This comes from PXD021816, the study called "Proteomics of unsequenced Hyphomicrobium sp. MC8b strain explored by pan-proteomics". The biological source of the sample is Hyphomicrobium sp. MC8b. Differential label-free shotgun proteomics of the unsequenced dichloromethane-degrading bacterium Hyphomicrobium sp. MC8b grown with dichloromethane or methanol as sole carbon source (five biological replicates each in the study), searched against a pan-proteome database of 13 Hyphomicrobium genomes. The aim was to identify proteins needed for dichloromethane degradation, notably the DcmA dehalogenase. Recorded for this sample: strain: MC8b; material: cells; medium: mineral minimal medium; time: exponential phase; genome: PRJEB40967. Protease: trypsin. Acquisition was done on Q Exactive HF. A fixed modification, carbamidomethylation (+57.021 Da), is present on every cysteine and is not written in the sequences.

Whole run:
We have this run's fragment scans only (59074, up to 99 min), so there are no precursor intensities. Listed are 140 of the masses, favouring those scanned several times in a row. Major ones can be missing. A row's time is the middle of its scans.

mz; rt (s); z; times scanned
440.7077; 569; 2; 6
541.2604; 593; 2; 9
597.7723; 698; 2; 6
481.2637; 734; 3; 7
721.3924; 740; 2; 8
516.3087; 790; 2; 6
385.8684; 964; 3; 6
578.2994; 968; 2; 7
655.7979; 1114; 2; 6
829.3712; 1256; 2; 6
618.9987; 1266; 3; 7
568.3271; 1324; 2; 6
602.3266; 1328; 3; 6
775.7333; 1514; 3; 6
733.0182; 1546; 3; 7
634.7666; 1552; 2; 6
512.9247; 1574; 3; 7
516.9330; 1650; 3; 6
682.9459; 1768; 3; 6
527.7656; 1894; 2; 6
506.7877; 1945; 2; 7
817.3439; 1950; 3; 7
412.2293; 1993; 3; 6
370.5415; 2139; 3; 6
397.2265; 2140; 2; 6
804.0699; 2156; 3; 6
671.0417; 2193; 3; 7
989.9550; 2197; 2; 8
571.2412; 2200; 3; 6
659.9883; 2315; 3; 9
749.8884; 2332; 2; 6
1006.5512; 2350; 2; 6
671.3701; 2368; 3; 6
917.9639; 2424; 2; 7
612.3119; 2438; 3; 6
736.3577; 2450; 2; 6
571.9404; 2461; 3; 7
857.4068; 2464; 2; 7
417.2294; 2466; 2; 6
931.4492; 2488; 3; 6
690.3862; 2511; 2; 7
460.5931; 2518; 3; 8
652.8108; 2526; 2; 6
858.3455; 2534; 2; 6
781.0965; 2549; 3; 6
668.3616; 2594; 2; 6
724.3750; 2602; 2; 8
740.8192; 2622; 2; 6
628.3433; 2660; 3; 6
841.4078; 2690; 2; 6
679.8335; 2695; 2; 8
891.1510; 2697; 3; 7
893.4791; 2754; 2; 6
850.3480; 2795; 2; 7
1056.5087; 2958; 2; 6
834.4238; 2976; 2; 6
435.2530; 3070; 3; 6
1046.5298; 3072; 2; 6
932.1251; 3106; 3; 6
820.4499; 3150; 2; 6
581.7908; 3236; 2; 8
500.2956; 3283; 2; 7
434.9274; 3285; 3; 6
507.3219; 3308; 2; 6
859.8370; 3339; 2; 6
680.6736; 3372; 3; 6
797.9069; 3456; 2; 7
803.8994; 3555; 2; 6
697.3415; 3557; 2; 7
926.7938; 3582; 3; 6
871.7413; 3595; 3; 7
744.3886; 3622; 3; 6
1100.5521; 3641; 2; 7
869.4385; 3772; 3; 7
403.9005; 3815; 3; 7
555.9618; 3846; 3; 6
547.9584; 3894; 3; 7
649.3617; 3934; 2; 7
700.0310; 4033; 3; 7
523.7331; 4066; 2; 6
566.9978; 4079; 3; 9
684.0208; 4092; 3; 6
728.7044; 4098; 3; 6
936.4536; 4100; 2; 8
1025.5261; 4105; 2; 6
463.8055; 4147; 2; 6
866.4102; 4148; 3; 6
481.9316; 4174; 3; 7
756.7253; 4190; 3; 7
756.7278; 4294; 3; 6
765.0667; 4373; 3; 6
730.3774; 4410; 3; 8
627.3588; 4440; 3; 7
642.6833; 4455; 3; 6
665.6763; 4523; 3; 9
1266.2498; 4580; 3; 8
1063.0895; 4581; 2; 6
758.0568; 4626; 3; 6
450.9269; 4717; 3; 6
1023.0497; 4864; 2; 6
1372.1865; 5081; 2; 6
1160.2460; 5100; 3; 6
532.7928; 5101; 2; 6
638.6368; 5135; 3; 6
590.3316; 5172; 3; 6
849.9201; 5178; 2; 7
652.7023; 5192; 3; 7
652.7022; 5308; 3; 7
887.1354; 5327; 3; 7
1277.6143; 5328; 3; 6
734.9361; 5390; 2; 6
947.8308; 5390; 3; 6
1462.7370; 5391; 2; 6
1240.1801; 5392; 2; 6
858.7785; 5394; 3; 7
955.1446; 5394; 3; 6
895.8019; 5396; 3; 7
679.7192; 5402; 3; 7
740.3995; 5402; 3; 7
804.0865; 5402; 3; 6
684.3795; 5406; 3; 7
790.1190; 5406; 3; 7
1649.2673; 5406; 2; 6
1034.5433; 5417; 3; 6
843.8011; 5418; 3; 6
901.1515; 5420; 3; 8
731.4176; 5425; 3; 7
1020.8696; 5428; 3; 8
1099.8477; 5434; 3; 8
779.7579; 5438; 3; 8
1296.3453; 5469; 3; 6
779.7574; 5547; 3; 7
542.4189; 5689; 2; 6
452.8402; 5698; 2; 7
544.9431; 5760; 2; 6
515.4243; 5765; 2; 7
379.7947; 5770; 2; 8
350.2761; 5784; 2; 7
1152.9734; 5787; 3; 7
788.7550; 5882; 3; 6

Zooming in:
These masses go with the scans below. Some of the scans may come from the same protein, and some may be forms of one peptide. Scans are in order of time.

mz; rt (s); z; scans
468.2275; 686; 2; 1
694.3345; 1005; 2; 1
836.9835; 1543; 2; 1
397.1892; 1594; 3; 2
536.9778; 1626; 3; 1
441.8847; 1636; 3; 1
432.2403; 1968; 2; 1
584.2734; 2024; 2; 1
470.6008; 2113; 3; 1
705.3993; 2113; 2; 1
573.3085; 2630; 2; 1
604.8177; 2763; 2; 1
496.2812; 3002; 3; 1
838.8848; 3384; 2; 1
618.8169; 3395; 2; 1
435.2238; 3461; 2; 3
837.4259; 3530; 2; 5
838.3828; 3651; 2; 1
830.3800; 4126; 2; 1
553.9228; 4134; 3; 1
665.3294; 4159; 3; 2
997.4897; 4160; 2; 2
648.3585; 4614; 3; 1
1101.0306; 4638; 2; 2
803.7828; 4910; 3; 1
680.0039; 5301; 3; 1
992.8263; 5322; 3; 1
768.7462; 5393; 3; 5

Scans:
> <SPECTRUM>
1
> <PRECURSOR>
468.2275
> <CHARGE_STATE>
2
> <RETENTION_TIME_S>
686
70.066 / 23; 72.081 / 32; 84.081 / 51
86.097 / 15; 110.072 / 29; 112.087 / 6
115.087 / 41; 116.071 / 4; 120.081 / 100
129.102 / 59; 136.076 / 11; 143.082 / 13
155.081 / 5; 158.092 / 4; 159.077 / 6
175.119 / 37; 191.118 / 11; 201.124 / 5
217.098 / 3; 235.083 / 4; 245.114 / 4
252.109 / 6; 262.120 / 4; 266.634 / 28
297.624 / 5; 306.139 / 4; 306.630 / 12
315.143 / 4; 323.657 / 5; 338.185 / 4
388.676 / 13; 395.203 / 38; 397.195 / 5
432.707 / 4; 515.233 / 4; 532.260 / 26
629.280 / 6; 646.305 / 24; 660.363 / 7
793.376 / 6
Peak assignments:
175.119 y1 +R
338.185 y2 +Y
395.203 y3 +G
532.260 y4 +H
266.634 y4++
646.305 y5 +N
323.657 y5++
793.376 y6 +F
397.195 y6++
432.707 y7++ +A
143.082 b2 +AA
158.092 y1-NH3
515.233 y4-NH3
629.280 y5-NH3
315.143 y5-NH3++
388.676 y6-NH3++
262.120 b5-H2O++
115.087 a2
252.109 int(NH)
110.072 imm H
112.087 imm R-NH3
120.081 imm F
136.076 imm Y
Matches:
  AAFNHGYR | 0.99
Source protein: Nicotinamidase-related amidase (SAMN04488557_0396, A0A1I7MV85, Hyphomicrobium facile)

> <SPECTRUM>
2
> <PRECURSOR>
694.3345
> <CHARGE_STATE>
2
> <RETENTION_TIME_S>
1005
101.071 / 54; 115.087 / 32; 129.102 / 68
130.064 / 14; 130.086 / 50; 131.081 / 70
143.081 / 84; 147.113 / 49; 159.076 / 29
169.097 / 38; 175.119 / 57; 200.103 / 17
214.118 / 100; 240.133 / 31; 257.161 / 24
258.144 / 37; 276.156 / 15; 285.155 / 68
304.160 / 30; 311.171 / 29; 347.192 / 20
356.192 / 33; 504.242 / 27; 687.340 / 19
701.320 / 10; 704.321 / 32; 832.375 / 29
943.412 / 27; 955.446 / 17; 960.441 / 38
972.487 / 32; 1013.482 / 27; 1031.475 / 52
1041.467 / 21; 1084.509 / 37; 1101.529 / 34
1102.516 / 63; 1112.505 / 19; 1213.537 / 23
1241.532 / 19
Peak assignments:
147.113 y1 +K
276.156 y2 +E
347.192 y3 +A
687.340 y6 +PGW
972.487 y8 +ER
1101.529 y9 +E
159.076 b2 +SA
701.320 b6
1041.467 b9 +PGW
1112.505 b10 +A
129.102 y1-H2O
130.086 y1-NH3
258.144 y2-H2O
1084.509 y9-NH3
131.081 a2
1013.482 a9
101.071 imm Q
Matches:
  SAQEERPGWAEK | 0.99
Source protein: Bifunctional protein GlmU (glmU, A0A1I7NV43, Hyphomicrobium facile)

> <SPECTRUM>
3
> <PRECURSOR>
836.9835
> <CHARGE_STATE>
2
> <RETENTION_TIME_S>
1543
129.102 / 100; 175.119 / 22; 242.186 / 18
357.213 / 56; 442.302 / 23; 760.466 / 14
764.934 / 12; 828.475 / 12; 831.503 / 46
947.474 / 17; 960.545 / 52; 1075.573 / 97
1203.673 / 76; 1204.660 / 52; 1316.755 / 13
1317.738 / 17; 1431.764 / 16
Peak assignments: none made
Matches: none found

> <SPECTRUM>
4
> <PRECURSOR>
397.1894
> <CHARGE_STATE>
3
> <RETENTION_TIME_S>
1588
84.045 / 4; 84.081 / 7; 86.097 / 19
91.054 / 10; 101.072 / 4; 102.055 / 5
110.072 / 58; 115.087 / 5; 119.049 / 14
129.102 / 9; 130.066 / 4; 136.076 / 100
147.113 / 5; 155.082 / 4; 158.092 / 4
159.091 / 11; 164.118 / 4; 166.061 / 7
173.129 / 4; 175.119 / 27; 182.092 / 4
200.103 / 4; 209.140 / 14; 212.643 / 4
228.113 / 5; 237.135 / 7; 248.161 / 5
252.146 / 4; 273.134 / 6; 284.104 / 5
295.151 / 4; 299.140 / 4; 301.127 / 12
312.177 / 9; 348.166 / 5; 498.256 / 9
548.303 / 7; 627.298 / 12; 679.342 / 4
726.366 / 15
Peak assignments:
175.119 y1 +R
312.177 y2 +H
498.256 y3 +W
627.298 y4 +E
726.366 y5 +V
158.092 y1-NH3
295.151 y2-NH3
299.140 a2
209.140 int(HV-CO)
237.135 int(HV)
273.134 int(YH-CO)
301.127 int(YH)
84.045 imm E-H2O
102.055 imm E
110.072 imm H
136.076 imm Y
159.091 imm W
Matches:
  YYHVEWHR | 0.99
Source protein: Uncharacterized protein (HYPDE_28078, N0BAZ6, Hyphomicrobium denitrificans)

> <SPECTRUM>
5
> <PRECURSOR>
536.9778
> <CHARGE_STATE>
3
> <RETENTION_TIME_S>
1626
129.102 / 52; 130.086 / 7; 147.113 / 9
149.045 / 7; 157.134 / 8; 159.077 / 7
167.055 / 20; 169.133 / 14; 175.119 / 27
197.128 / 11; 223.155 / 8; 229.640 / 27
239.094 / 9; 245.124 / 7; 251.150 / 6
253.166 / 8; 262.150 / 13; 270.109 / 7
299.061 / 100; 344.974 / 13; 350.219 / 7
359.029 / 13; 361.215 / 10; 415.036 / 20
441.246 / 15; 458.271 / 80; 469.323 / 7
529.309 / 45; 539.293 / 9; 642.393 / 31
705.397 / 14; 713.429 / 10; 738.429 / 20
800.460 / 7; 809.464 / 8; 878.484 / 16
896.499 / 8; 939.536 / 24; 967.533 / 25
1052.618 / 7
Peak assignments:
175.119 y1 +R
262.150 y2 +S
361.215 y3 +V
458.271 y4 +P
229.640 y4++
529.309 y5 +A
642.393 y6 +L
713.429 y7 +A
800.460 y8 +S
705.397 y14++
469.323 b4
738.429 b7 +PGD
809.464 b8 +A
896.499 b9 +S
967.533 b10 +A
245.124 y2-NH3
441.246 y4-NH3
878.484 b9-H2O
939.536 a10
159.077 int(AS)
169.133 int(PV-CO)
197.128 int(PV)
270.109 int(PGD)
Matches:
  AKIRPGDASALAPVSR | 0.99
Source protein: MotA/TolQ/ExbB proton channel family protein (SAMN04488557_0841, A0A1I7MZH6, Hyphomicrobium facile)

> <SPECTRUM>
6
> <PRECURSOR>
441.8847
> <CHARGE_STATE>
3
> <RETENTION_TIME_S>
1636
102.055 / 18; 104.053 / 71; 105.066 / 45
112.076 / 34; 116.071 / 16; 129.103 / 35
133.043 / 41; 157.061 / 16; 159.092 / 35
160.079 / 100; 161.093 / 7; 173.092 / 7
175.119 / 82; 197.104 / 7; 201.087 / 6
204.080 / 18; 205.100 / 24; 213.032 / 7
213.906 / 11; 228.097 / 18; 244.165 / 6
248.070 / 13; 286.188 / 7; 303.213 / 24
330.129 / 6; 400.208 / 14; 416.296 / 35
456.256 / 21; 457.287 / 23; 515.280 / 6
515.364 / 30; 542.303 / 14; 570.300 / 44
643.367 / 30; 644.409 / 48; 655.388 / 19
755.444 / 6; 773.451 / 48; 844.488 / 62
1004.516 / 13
Peak assignments:
175.119 y1 +R
303.213 y2 +K
416.296 y3 +L
515.364 y4 +V
644.409 y5 +E
773.451 y6 +E
844.488 y7 +A
1004.516 y8 +C
286.188 y2-NH3
755.444 y6-H2O
205.100 a2
173.092 int(AE-CO)
201.087 int(AE)
248.070 int(SC)
330.129 int(AEE)
102.055 imm E
104.053 imm M
133.043 imm C(cam)
Matches:
  MTSCAEEVLKR | 0.99
Source protein: Serine--tRNA ligase (serS, A0A1I7NEF1, Hyphomicrobium facile)
Likely also present: RLGENIWGRPK [z=3] - y2 244.165, b4 456.256, y4 457.287, b5 570.300, y5 643.367

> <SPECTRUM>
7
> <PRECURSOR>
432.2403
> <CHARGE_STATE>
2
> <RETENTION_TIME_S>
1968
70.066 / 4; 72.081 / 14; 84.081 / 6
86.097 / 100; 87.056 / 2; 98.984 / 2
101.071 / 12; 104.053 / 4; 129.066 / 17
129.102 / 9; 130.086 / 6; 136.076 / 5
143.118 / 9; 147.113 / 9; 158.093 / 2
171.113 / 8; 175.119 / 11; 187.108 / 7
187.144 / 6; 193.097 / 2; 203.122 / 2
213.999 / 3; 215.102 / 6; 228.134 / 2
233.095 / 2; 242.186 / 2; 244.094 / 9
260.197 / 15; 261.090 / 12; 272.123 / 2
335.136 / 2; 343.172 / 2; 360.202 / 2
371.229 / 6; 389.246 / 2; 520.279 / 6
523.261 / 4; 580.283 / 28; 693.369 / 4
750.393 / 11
Peak assignments:
175.119 y1 +R
360.202 y3 +NA
523.261 y4 +Y
580.283 y5 +G
693.369 y6 +I
750.393 y7 +G
171.113 b2 +LG
158.093 y1-NH3
343.172 y3-NH3
143.118 a2
228.134 int(GIG)
335.136 int(GYN)
86.097 imm L/I
87.056 imm N
136.076 imm Y
Matches:
  LGIGYNAR | 0.99
Source protein: Enoyl-CoA hydratase/carnithine racemase (SAMN04488557_4050, A0A1I7NWI2, Hyphomicrobium facile)

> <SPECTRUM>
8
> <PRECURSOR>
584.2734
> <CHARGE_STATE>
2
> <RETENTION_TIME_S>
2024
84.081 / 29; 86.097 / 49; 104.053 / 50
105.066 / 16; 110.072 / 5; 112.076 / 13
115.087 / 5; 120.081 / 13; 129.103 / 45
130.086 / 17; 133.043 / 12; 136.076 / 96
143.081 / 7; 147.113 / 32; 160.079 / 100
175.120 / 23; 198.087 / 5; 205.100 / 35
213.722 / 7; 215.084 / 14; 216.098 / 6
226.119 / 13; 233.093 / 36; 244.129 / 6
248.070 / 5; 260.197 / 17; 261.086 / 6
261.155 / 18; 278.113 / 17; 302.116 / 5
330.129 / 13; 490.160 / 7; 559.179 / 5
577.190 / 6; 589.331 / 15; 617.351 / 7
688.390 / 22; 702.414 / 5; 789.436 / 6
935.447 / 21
Compared with scan 6, this peptide measures about 156.10 Da lighter. Moved by the same mass: scan 6's y2 to 147.113 (y1 here), y3 to 260.197 (y2 here), y6 to 617.351 (y5 here), y7 to 688.390 (y6 here).
Peak assignments:
147.113 y1 +K
260.197 y2 +L
617.351 y5 +EEV
688.390 y6 +A
935.447 y8 +SC
233.093 b2 +MT
129.103 y1-H2O
130.086 y1-NH3
215.084 b2-H2O
302.116 b3-H2O
205.100 a2
330.129 int(AEE)
490.160 int(CAEE)
84.081 imm K-NH3
86.097 imm L/I
104.053 imm M
133.043 imm C(cam)
Matches:
  MTSCAEEVLK | 0.99
Source protein: Serine--tRNA ligase (serS, A0A1I7NEF1, Hyphomicrobium facile)

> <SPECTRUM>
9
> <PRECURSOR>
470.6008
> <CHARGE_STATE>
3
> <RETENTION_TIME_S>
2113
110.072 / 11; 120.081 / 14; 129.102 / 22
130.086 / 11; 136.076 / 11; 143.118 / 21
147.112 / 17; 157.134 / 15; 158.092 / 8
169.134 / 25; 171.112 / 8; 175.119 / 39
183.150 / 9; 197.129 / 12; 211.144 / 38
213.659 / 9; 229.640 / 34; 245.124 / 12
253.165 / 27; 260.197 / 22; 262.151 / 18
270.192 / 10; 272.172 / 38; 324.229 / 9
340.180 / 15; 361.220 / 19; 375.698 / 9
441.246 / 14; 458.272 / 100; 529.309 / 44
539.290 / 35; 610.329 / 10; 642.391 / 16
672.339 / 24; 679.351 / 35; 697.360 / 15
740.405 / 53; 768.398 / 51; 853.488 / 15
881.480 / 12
Against scan 5, this peptide measures about 199.13 Da lighter. Shared peaks include that scan's y1, y2, y3, y4, y4++, y5 and y6. Moved by the same mass: that scan's b4 to 270.192 (b2 here), b7 to 539.290 (b5 here), b8 to 610.329 (b6 here), b9 to 697.360 (b7 here), b10 to 768.398 (b8 here).
Peak assignments:
175.119 y1 +R
262.151 y2 +S
361.220 y3 +V
458.272 y4 +P
229.640 y4++
529.309 y5 +A
642.391 y6 +L
270.192 b2 +IR
539.290 b5 +PGD
610.329 b6 +A
697.360 b7 +S
768.398 b8 +A
881.480 b9 +L
441.246 b9++
158.092 y1-NH3
245.124 y2-NH3
853.488 y9-H2O
253.165 b2-NH3
679.351 b7-H2O
340.180 b7-H2O++
375.698 b8-H2O++
740.405 a8
169.134 int(PV-CO)
197.129 int(PV)
Matches:
  IRPGDASALAPVSR | 0.99
Source protein: MotA/TolQ/ExbB proton channel family protein (SAMN04488557_0841, A0A1I7MZH6, Hyphomicrobium facile)

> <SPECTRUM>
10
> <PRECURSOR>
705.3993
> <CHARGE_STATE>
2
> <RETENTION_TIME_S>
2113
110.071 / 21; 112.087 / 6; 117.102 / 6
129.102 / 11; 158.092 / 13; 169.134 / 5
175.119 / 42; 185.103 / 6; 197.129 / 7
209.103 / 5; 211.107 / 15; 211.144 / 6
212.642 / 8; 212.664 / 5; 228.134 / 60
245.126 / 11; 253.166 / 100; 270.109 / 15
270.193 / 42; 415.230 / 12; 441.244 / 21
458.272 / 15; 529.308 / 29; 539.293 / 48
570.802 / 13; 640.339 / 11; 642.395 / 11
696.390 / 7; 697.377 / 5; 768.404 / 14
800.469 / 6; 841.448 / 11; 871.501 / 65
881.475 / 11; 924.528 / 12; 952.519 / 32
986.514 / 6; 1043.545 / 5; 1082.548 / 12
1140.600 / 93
Same neutral mass as scan 9, at another charge and at about the same time. Recurring here: that scan's b5, b8, b9, b9++, y1, y4, y5 and y6.
Peak assignments:
175.119 y1 +R
458.272 y4 +PVS
529.308 y5 +A
642.395 y6 +L
800.469 y8 +SA
871.501 y9 +A
986.514 y10 +D
1043.545 y11 +G
1140.600 y12 +P
570.802 y12++
270.193 b2 +IR
539.293 b5 +PGD
768.404 b8 +ASA
881.475 b9 +L
441.244 b9++
952.519 b10 +A
158.092 y1-NH3
245.126 y2-NH3
640.339 y13-NH3++
253.166 b2-NH3
924.528 a10
696.390 p-H2O++
169.134 int(PV-CO)
197.129 int(PV)
270.109 int(PGD)
112.087 imm R-NH3
Matches:
  IRPGDASALAPVSR | 0.99
Source protein: MotA/TolQ/ExbB proton channel family protein (SAMN04488557_0841, A0A1I7MZH6, Hyphomicrobium facile)

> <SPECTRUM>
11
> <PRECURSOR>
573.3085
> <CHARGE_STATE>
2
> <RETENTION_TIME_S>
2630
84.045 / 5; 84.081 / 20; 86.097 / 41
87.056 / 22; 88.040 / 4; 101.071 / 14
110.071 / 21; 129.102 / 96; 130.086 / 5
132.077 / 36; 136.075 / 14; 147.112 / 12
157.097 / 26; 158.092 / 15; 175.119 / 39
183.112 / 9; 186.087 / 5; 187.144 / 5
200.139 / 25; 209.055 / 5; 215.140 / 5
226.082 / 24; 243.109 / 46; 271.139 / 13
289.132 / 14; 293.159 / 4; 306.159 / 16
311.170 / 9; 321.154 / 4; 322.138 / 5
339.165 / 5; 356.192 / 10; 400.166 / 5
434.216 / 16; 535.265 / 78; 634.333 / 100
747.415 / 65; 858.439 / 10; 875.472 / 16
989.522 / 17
Peak assignments:
175.119 y1 +R
306.159 y2 +M
434.216 y3 +Q
535.265 y4 +T
634.333 y5 +V
747.415 y6 +L
875.472 y7 +Q
989.522 y8 +N
157.097 b2 +GV
271.139 b3 +N
158.092 y1-NH3
289.132 y2-NH3
858.439 y7-NH3
129.102 a2
243.109 int(NQ)
356.192 int(NQL)
84.045 imm Q-NH3
86.097 imm L/I
87.056 imm N
101.071 imm Q
Matches:
  GVNQLVTQMR | 0.99
Source protein: MotA/TolQ/ExbB proton channel family protein (SAMN04488557_0841, A0A1I7MZH6, Hyphomicrobium facile)

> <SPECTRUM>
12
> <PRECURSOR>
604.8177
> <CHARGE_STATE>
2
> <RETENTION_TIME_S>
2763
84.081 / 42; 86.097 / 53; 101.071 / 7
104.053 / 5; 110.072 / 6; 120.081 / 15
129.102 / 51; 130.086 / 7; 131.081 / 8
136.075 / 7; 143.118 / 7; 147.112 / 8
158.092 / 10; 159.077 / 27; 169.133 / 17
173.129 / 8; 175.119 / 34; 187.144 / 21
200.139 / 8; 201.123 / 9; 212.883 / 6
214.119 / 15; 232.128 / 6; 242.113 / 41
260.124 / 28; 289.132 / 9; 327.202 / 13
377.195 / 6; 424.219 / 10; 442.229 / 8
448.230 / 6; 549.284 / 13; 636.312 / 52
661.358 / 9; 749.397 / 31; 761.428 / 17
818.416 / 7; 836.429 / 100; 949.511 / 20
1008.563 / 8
Peak assignments:
175.119 y1 +R
377.195 y3 +AM
448.230 y4 +A
549.284 y5 +T
636.312 y6 +S
749.397 y7 +L
836.429 y8 +S
949.511 y9 +L
159.077 b2 +TG
260.124 b3 +T
158.092 y1-NH3
289.132 y2-NH3
818.416 y8-H2O
242.113 b3-H2O
442.229 b5-H2O
131.081 a2
232.128 a3
173.129 int(LS-CO)
201.123 int(LS)
86.097 imm L/I
104.053 imm M
Matches:
  TGTLSLSTAAMR | 0.80
  TGTISLSTAAMR | 0.20
The sequence fits with Ile and with Leu.
Source protein: MotA/TolQ/ExbB proton channel family protein (SAMN04488557_0841, A0A1I7MZH6, Hyphomicrobium facile)

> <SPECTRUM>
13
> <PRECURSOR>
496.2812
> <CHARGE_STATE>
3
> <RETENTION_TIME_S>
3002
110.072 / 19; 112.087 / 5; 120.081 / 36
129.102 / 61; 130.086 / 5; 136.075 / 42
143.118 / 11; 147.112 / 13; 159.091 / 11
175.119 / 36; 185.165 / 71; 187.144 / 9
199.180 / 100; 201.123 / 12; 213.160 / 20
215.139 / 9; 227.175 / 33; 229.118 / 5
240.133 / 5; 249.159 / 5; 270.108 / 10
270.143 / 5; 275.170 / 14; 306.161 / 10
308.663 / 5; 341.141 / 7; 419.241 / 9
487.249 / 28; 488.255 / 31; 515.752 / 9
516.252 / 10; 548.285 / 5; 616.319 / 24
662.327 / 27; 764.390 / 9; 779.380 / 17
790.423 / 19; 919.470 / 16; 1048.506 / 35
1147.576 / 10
Peak assignments:
175.119 y1 +R
306.161 y2 +M
419.241 y3 +L
548.285 y4 +E
662.327 y5 +N
790.423 y6 +K
919.470 y7 +E
1048.506 y8 +E
1147.576 y9 +V
227.175 b2 +II
515.752 y8-H2O++
199.180 a2
112.087 imm R-NH3
516.252 y8-H2O++ isotope
Matches:
  IILVEEKNELMR | 0.99
Source protein: ABC-2 type transport system ATP-binding protein (SAMN04488557_2554, A0A1I7NL16, Hyphomicrobium facile)

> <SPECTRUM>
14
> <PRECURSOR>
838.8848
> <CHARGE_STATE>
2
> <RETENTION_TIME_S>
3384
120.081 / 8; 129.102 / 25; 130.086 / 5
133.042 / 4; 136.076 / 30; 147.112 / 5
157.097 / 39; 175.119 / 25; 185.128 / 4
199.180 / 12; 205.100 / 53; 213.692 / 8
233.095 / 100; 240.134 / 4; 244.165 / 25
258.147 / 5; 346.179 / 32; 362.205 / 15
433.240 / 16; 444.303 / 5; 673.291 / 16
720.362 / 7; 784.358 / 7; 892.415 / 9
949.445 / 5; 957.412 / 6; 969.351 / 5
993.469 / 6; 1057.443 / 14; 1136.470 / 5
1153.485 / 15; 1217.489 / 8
Peak assignments:
147.112 y1 +K
362.205 y3 +SQ
433.240 y4 +A
784.358 y7 +M[+15.9949]GF
1217.489 y11
233.095 b2 +TM
346.179 b3 +L
129.102 y1-H2O
130.086 y1-NH3
258.147 y2-NH3
720.362 y7-CH4SO
892.415 y9-CH4SO
1153.485 y11-CH4SO
205.100 a2
120.081 imm F
133.042 imm C(cam)
Matches:
  TMLLCTGDM[+15.9949]GFASQK as its M+1 isotope | 0.99
Source protein: Serine--tRNA ligase (serS, A0A1I7NEF1, Hyphomicrobium facile)

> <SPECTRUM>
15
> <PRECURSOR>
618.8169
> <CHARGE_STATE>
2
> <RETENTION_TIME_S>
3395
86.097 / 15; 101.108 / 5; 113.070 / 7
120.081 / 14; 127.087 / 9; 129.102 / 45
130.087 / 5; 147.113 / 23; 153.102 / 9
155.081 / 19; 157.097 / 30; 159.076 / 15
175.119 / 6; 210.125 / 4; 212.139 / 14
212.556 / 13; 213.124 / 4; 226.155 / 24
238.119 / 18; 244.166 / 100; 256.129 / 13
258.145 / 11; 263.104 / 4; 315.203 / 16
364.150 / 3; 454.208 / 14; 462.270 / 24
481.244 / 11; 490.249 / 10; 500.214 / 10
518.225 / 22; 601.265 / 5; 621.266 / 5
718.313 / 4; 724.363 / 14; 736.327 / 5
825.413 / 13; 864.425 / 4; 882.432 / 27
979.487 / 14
Peak assignments:
147.113 y1 +K
244.166 y2 +P
315.203 y3 +A
462.270 y4 +F
724.363 y6 +FD
882.432 y8 +AS
979.487 y9 +P
490.249 y9++
157.097 b2 +VG
258.145 b3 +T
130.087 y1-NH3
226.155 y2-H2O
864.425 y8-H2O
481.244 y9-H2O++
129.102 a2
159.076 int(GT)
238.119 int(GTP-H2O)
256.129 int(GTP)
263.104 int(FD)
518.225 int(PASFD)
101.108 imm K
120.081 imm F
Matches:
  VGTPASFDFAPK | 0.99
Source protein: a variant or close relative of Serine--tRNA ligase (serS, A0A1I7NEF1, Hyphomicrobium facile)

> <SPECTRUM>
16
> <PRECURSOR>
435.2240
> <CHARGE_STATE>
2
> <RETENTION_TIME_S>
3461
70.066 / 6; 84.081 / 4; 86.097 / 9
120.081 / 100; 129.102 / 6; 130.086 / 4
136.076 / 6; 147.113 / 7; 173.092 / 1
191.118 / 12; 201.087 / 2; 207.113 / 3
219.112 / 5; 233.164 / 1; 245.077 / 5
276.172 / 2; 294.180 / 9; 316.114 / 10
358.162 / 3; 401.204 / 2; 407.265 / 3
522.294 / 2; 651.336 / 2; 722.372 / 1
Peak assignments:
147.113 y1 +K
294.180 y2 +F
407.265 y3 +L
522.294 y4 +D
651.336 y5 +E
722.372 y6 +A
219.112 b2 +FA
129.102 y1-H2O
130.086 y1-NH3
276.172 y2-H2O
191.118 a2
173.092 int(AE-CO)
201.087 int(AE)
245.077 int(ED)
316.114 int(AED)
358.162 int(EDL)
84.081 imm K-NH3
86.097 imm L/I
120.081 imm F
Matches:
  FAEDLFK | 0.99
Source protein: Serine--tRNA ligase (serS, A0A1I7NEF1, Hyphomicrobium facile)

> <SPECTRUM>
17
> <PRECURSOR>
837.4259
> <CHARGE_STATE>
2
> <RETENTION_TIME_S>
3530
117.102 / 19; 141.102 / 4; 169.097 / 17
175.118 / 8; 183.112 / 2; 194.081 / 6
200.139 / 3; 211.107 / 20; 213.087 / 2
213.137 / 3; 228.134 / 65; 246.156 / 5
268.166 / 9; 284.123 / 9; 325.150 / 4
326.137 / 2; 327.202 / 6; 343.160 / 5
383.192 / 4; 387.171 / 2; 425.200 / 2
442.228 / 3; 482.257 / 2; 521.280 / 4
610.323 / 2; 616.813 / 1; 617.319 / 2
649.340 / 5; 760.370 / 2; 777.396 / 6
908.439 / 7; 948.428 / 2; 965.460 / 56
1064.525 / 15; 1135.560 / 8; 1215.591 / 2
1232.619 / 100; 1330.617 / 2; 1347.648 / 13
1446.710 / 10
Peak assignments: none made
Matches: no peptide assigned

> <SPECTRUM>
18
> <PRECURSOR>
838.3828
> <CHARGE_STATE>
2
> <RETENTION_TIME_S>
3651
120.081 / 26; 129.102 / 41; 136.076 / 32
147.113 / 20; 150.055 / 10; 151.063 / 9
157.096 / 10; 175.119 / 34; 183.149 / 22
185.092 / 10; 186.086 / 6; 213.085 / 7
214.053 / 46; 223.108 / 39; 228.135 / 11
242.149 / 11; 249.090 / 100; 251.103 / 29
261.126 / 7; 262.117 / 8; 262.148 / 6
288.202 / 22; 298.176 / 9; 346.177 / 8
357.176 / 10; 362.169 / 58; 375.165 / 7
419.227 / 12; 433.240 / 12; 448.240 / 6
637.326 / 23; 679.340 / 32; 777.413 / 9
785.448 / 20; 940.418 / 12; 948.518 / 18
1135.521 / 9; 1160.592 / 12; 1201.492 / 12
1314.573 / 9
Peak assignments:
147.113 y1 +K
433.240 y4 +ASQ
637.326 y6 +GF
940.418 y9 +GDM
1201.492 y11 +CT
249.090 b2 +TM[+15.9949]
362.169 b3 +L
129.102 y1-H2O
185.092 b2-CH4SO
298.176 b3-CH4SO
120.081 imm F
Matches:
  TM[+15.9949]LLCTGDMGFASQK | 0.90
Source protein: Serine--tRNA ligase (serS, A0A1I7NEF1, Hyphomicrobium facile)

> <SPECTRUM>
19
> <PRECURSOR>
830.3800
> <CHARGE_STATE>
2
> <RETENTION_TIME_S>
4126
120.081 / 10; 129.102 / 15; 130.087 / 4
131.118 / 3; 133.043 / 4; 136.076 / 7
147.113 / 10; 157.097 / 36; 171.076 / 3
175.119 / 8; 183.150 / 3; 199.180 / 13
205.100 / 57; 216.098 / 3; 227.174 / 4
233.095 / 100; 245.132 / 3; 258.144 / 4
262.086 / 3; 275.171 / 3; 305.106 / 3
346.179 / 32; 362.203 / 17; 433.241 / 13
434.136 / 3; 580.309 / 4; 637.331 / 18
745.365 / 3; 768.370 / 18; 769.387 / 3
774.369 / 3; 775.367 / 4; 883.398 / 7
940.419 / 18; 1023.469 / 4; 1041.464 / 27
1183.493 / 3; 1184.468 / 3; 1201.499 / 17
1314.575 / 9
Compared with scan 18, this peptide measures about 16.01 Da lighter. The peaks in common include that scan's y1, y4, y6, y9 and y11.
Peak assignments:
147.113 y1 +K
275.171 y2 +Q
362.203 y3 +S
433.241 y4 +A
580.309 y5 +F
637.331 y6 +G
768.370 y7 +M
883.398 y8 +D
940.419 y9 +G
1041.464 y10 +T
1201.499 y11 +C
1314.575 y12 +L
233.095 b2 +TM
346.179 b3 +L
129.102 y1-H2O
130.087 y1-NH3
258.144 y2-NH3
1183.493 y11-H2O
1184.468 y11-NH3
205.100 a2
199.180 int(LL-CO)
216.098 int(SQ)
227.174 int(LL)
245.132 int(ML)
262.086 int(CT)
434.136 int(CTGD)
120.081 imm F
133.043 imm C(cam)
Matches:
  TMLLCTGDMGFASQK | 0.99
Source protein: Serine--tRNA ligase (serS, A0A1I7NEF1, Hyphomicrobium facile)

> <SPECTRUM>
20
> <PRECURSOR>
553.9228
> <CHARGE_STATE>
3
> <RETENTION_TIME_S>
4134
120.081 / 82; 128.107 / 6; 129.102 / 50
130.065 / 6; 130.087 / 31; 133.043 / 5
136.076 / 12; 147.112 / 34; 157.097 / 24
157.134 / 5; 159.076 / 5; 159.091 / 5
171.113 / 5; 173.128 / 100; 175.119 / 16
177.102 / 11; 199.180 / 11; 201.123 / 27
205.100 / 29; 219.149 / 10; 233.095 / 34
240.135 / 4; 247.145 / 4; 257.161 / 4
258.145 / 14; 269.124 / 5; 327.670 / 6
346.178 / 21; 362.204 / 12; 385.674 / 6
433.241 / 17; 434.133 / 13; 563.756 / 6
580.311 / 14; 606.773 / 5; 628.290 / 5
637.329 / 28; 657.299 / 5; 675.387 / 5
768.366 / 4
The same neutral mass as scan 19, at another charge and at about the same time. The peaks in common include that scan's b2, b3, y1, y3, y4, y5, y6 and y7.
Peak assignments:
147.112 y1 +K
362.204 y3 +SQ
433.241 y4 +A
580.311 y5 +F
637.329 y6 +G
768.366 y7 +M
233.095 b2 +TM
346.178 b3 +L
129.102 y1-H2O
130.087 y1-NH3
257.161 y2-H2O
258.145 y2-NH3
205.100 a2
159.076 int(TG)
434.133 int(CTGD)
120.081 imm F
133.043 imm C(cam)
Matches:
  TMLLCTGDMGFASQK | 0.99
Source protein: Serine--tRNA ligase (serS, A0A1I7NEF1, Hyphomicrobium facile)

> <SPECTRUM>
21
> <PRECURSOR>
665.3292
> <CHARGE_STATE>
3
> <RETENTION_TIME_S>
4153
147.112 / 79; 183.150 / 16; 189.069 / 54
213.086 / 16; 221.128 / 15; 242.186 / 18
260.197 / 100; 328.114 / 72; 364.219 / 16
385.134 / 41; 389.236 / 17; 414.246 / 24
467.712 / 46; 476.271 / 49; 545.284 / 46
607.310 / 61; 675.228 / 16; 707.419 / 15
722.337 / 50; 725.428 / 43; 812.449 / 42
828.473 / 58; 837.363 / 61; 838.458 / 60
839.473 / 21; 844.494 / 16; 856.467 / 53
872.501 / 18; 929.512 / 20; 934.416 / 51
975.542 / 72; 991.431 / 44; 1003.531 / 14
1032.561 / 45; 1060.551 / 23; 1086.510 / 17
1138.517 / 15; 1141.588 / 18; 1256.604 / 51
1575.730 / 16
Peak assignments:
147.112 y1 +K
260.197 y2 +L
389.236 y3 +E
476.271 y4 +S
607.310 y5 +M
722.337 y6 +D
837.363 y7 +D
934.416 y8 +P
467.712 y8++
991.431 y9 +G
189.069 b2 +MG
545.284 b5 +LSR
856.467 b8 +PLT
1003.531 b9 +F
1060.551 b10 +G
242.186 y2-H2O
838.458 b8-H2O
828.473 a8
975.542 a9
1032.561 a10
213.086 int(PD)
328.114 int(PDD)
385.134 int(GPDD)
414.246 int(GLSR)
675.228 int(PDDMSE)
Matches:
  MGLSRPLTFGPDDMSELK | 0.95

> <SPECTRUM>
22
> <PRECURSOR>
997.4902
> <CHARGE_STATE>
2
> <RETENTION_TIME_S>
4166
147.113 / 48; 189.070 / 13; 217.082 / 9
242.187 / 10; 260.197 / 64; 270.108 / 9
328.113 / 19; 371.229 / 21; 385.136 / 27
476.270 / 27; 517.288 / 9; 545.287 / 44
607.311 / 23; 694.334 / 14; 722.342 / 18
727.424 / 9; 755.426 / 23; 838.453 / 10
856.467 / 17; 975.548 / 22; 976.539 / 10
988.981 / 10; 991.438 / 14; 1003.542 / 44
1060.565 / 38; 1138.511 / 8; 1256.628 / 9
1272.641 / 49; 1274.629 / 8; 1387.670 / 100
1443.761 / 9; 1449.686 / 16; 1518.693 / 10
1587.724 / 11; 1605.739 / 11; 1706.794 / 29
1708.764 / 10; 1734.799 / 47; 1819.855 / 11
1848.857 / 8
The same neutral mass as scan 21, at another charge and at about the same time. Recurring here: scan 21's b9, b10, y1, y2, y4, y5, y6 and y9.
Peak assignments:
147.113 y1 +K
260.197 y2 +L
476.270 y4 +SE
607.311 y5 +M
722.342 y6 +D
991.438 y9 +GPD
1138.511 y10 +F
1449.686 y13 +PLT
189.070 b2 +MG
545.287 b5 +LSR
755.426 b7 +PL
856.467 b8 +T
1003.542 b9 +F
1060.565 b10 +G
1272.641 b12 +PD
1387.670 b13 +D
694.334 b13++
1518.693 b14 +M
1605.739 b15 +S
1734.799 b16 +E
242.187 y2-H2O
371.229 y3-H2O
838.453 b8-H2O
1587.724 b15-H2O
517.288 a5
727.424 a7
975.548 a9
1706.794 a16
988.981 p-NH3++
217.082 int(SE)
270.108 int(GPD)
328.113 int(PDD)
385.136 int(GPDD)
Matches:
  MGLSRPLTFGPDDMSELK | 0.99

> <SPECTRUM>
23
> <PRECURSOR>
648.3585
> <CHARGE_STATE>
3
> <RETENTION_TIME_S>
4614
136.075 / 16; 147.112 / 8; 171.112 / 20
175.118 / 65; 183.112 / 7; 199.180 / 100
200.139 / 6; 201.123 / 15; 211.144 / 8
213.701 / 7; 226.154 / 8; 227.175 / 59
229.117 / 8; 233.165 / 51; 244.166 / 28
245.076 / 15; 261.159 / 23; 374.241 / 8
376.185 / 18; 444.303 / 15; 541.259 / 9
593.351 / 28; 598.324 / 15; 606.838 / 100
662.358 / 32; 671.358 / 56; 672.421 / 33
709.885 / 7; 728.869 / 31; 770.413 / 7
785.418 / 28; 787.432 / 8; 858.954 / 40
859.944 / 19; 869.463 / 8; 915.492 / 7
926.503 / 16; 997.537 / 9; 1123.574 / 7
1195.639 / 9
Peak assignments:
175.118 y1 +R
444.303 y3 +LR
672.421 y5 +VE
787.432 y6 +D
606.838 y11++
671.358 y12++ +E
728.869 y13++ +D
785.418 y14++ +L
858.954 y15++ +F
915.492 y16++ +L
227.175 b2 +IL
374.241 b3 +F
770.413 y6-NH3
926.503 y8-NH3
997.537 y9-NH3
1195.639 y11-NH3
598.324 y11-NH3++
662.358 y12-H2O++
199.180 a2
201.123 int(LD-CO)
229.117 int(LD)
233.165 int(LF-CO)
245.076 int(DE)
261.159 int(LF)
376.185 int(FLD)
541.259 int(PTAGVD)
Matches:
  ILFLDEPTAGVDVELRR | 0.99
Source protein: ABC-2 type transport system ATP-binding protein (SAMN04488557_2554, A0A1I7NL16, Hyphomicrobium facile)

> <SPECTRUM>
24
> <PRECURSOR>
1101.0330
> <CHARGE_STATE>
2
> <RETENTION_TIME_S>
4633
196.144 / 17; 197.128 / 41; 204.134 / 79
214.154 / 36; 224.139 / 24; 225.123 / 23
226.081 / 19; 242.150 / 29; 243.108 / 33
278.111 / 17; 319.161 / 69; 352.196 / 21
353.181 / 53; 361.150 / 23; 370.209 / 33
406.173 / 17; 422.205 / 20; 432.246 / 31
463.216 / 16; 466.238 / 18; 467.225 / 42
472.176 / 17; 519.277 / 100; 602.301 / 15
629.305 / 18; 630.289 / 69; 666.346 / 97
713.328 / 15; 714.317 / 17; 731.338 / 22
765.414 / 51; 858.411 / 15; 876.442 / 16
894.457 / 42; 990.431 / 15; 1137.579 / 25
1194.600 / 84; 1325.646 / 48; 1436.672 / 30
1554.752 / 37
Peak assignments:
204.134 y2 +GK
319.161 y3 +D
432.246 y4 +L
519.277 y5 +S
666.346 y6 +F
765.414 y7 +V
894.457 y8 +E
876.442 y8-H2O
406.173 int(QNY)
463.216 int(EVFS)
Matches:
  NLQNYTQMGGSLEVFSLDGK | 0.90

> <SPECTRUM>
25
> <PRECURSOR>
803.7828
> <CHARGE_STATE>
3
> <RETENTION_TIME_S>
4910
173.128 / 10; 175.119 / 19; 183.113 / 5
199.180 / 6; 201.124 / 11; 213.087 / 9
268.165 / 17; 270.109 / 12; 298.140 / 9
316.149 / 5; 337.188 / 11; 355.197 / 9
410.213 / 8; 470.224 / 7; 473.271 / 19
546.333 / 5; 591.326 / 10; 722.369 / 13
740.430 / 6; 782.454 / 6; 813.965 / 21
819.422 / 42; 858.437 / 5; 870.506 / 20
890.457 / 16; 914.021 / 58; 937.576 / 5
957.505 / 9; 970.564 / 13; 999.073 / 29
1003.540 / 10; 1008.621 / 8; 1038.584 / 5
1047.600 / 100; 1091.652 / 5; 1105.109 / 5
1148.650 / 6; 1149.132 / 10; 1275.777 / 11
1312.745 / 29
Peak assignments:
175.119 y1 +R
591.326 y5
722.369 y6 +M
819.422 y7 +P
410.213 y7++
890.457 y8 +A
1003.540 y9 +L
1312.745 y12 +PVL
813.965 y15++ +SAR
870.506 y16++ +I
914.021 y17++ +S
970.564 y18++ +L
999.073 y19++ +G
1047.600 y20++ +P
1105.109 y21++ +D
201.124 b2 +IS
316.149 b3 +D
470.224 b5 +PG
1038.584 y20-H2O++
183.113 b2-H2O
298.140 b3-H2O
173.128 a2
213.087 int(DP)
268.165 int(PGL)
270.109 int(DPG)
355.197 int(PGLS)
Matches:
  ISDPGLSISARPVLLAPMATMLR | 0.99
Source protein: MotA/TolQ/ExbB proton channel family protein (SAMN04488557_0841, A0A1I7MZH6, Hyphomicrobium facile)

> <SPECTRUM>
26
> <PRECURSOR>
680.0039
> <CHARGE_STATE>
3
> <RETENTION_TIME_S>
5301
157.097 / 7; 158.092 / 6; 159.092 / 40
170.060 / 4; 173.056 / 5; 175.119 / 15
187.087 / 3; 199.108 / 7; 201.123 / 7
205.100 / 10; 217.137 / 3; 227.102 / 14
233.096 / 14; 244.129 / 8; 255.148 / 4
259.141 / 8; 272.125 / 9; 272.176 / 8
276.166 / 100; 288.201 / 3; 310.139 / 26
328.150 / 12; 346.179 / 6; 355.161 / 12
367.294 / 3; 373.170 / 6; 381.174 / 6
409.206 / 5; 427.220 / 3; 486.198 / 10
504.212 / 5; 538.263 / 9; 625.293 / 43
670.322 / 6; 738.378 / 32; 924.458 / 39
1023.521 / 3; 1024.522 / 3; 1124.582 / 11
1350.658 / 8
Peak assignments:
175.119 y1 +R
276.166 y2 +T
538.263 y4 +FD
625.293 y5 +S
738.378 y6 +L
924.458 y7 +W
1023.521 y8 +V
1124.582 y9 +T
1350.658 y11 +PE
173.056 b2 +DG
272.125 b3 +V
373.170 b4 +T
504.212 b5 +M
158.092 y1-NH3
259.141 y2-NH3
355.161 b4-H2O
486.198 b5-H2O
670.322 b7-H2O
244.129 a3
157.097 int(GV)
199.108 int(PE-CO)
201.123 int(VT)
205.100 int(TM-CO)
227.102 int(PE)
233.096 int(TM)
310.139 int(PET-H2O)
328.150 int(PET)
346.179 int(TMI)
427.220 int(PETV)
159.092 imm W
1024.522 y8 isotope
Matches:
  DGVTMIAPETVWLSFDTR | 0.99
Source protein: Bifunctional protein GlmU (glmU, N0BC41, Hyphomicrobium denitrificans)

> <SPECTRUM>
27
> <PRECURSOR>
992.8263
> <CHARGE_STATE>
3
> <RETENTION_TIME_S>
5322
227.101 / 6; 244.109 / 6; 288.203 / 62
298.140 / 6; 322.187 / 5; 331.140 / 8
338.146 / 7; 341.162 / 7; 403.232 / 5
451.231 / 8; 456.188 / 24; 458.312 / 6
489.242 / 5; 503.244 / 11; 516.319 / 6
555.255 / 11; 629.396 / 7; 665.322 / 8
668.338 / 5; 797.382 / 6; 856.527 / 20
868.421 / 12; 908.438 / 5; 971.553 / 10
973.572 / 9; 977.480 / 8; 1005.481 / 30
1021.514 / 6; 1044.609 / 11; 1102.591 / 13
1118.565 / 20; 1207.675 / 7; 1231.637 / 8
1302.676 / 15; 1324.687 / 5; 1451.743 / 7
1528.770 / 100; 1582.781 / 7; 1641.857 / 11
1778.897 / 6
Peak assignments:
288.203 y2 +LR
403.232 y3 +D
516.319 y4 +I
629.396 y5 +I
856.527 y7 +NL
971.553 y8 +D
1102.591 y9 +M
1231.637 y10 +E
1302.676 y11 +A
1528.770 y13 +PE
1641.857 y14 +I
1778.897 y15 +H
331.140 b3 +SGW
227.101 int(PE)
244.109 int(GW)
298.140 int(PEA)
322.187 int(AHI)
338.146 int(EAH)
341.162 int(GWP)
451.231 int(IEAH)
456.188 int(PGWD)
555.255 int(PGWDV)
668.338 int(PGWDVI)
Matches:
  SGWPGWDVIEAHIPEAEMDNLIIDLR | 0.99

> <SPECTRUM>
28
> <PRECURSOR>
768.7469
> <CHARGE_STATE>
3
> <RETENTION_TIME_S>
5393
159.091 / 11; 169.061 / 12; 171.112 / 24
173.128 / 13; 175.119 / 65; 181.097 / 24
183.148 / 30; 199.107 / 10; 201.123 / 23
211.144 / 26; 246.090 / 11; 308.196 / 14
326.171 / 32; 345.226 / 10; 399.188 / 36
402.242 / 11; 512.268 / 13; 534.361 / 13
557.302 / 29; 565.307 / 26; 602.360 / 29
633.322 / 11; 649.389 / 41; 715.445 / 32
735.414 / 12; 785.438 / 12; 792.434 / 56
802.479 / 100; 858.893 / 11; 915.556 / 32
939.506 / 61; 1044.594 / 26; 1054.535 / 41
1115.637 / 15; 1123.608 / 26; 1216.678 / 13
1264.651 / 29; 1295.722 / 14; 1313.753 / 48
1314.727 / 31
Peak assignments:
175.119 y1 +R
602.360 y5
715.445 y6 +L
802.479 y7 +S
915.556 y8 +I
1044.594 y9 +E
1115.637 y10 +A
1216.678 y11 +T
1313.753 y12 +P
785.438 y7-NH3
1295.722 y12-H2O
399.188 int(PTAE)
512.268 int(PTAEI)
159.091 imm W
Matches:
  TTNDFWLLPTAEISLTNLVR | 0.90
Source protein: a variant or close relative of Serine--tRNA ligase (serS, A0A1I7NEF1, Hyphomicrobium facile)

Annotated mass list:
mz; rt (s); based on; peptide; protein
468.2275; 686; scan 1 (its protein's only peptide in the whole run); AAFNHGYR; Nicotinamidase-related amidase (A0A1I7MV85) (rests on one peptide)
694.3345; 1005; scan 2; SAQEERPGWAEK; glmU
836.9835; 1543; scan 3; unknown; -
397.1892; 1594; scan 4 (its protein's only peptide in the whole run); YYHVEWHR; Uncharacterized protein (N0BAZ6) (rests on one peptide)
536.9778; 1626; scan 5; AKIRPGDASALAPVSR; MotA/TolQ/ExbB proton channel family protein (A0A1I7MZH6)
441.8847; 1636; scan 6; MTSCAEEVLKR; serS
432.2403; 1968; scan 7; LGIGYNAR; Enoyl-CoA hydratase/carnithine racemase (A0A1I7NWI2)
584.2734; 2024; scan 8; MTSCAEEVLK; serS
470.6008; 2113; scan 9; IRPGDASALAPVSR; MotA/TolQ/ExbB proton channel family protein (A0A1I7MZH6)
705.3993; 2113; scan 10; IRPGDASALAPVSR; MotA/TolQ/ExbB proton channel family protein (A0A1I7MZH6)
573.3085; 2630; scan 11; GVNQLVTQMR; MotA/TolQ/ExbB proton channel family protein (A0A1I7MZH6)
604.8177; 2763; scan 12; TGTLSLSTAAMR (I or L uncertain); MotA/TolQ/ExbB proton channel family protein (A0A1I7MZH6)
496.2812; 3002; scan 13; IILVEEKNELMR; ABC-2 type transport system ATP-binding protein (A0A1I7NL16)
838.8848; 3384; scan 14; TMLLCTGDM[+15.9949]GFASQK as its M+1 isotope; serS
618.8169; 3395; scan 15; VGTPASFDFAPK; a variant or close relative of serS
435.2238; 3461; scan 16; FAEDLFK; serS
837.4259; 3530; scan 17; unknown; -
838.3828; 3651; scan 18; TM[+15.9949]LLCTGDMGFASQK; serS
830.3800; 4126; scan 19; TMLLCTGDMGFASQK; serS
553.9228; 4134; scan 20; TMLLCTGDMGFASQK; serS
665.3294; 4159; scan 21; MGLSRPLTFGPDDMSELK; -
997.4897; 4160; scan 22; MGLSRPLTFGPDDMSELK; -
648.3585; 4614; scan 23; ILFLDEPTAGVDVELRR; ABC-2 type transport system ATP-binding protein (A0A1I7NL16)
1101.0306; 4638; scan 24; NLQNYTQMGGSLEVFSLDGK; -
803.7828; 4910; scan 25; ISDPGLSISARPVLLAPMATMLR; MotA/TolQ/ExbB proton channel family protein (A0A1I7MZH6)
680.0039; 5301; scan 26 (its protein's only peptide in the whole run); DGVTMIAPETVWLSFDTR; glmU (rests on one peptide)
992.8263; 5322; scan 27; SGWPGWDVIEAHIPEAEMDNLIIDLR; -
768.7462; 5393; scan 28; TTNDFWLLPTAEISLTNLVR; a variant or close relative of serS

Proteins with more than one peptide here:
- Scans 5, 9, 10, 11, 12 and 25: 5 peptides of MotA/TolQ/ExbB proton channel family protein (SAMN04488557_0841, A0A1I7MZH6, Hyphomicrobium facile). These scans cover residues 2-17, 91-113, 116-127 and 305-314 of its 349 residues.
- Scans 6, 8, 14, 15, 16, 18, 19, 20 and 28: 6 peptides of Serine--tRNA ligase (serS, A0A1I7NEF1, Hyphomicrobium facile) or of its close relatives.
- Scans 13 and 23: 2 peptides of ABC-2 type transport system ATP-binding protein (SAMN04488557_2554, A0A1I7NL16, Hyphomicrobium facile). These scans cover residues 155-171 and 212-223 of its 308 residues.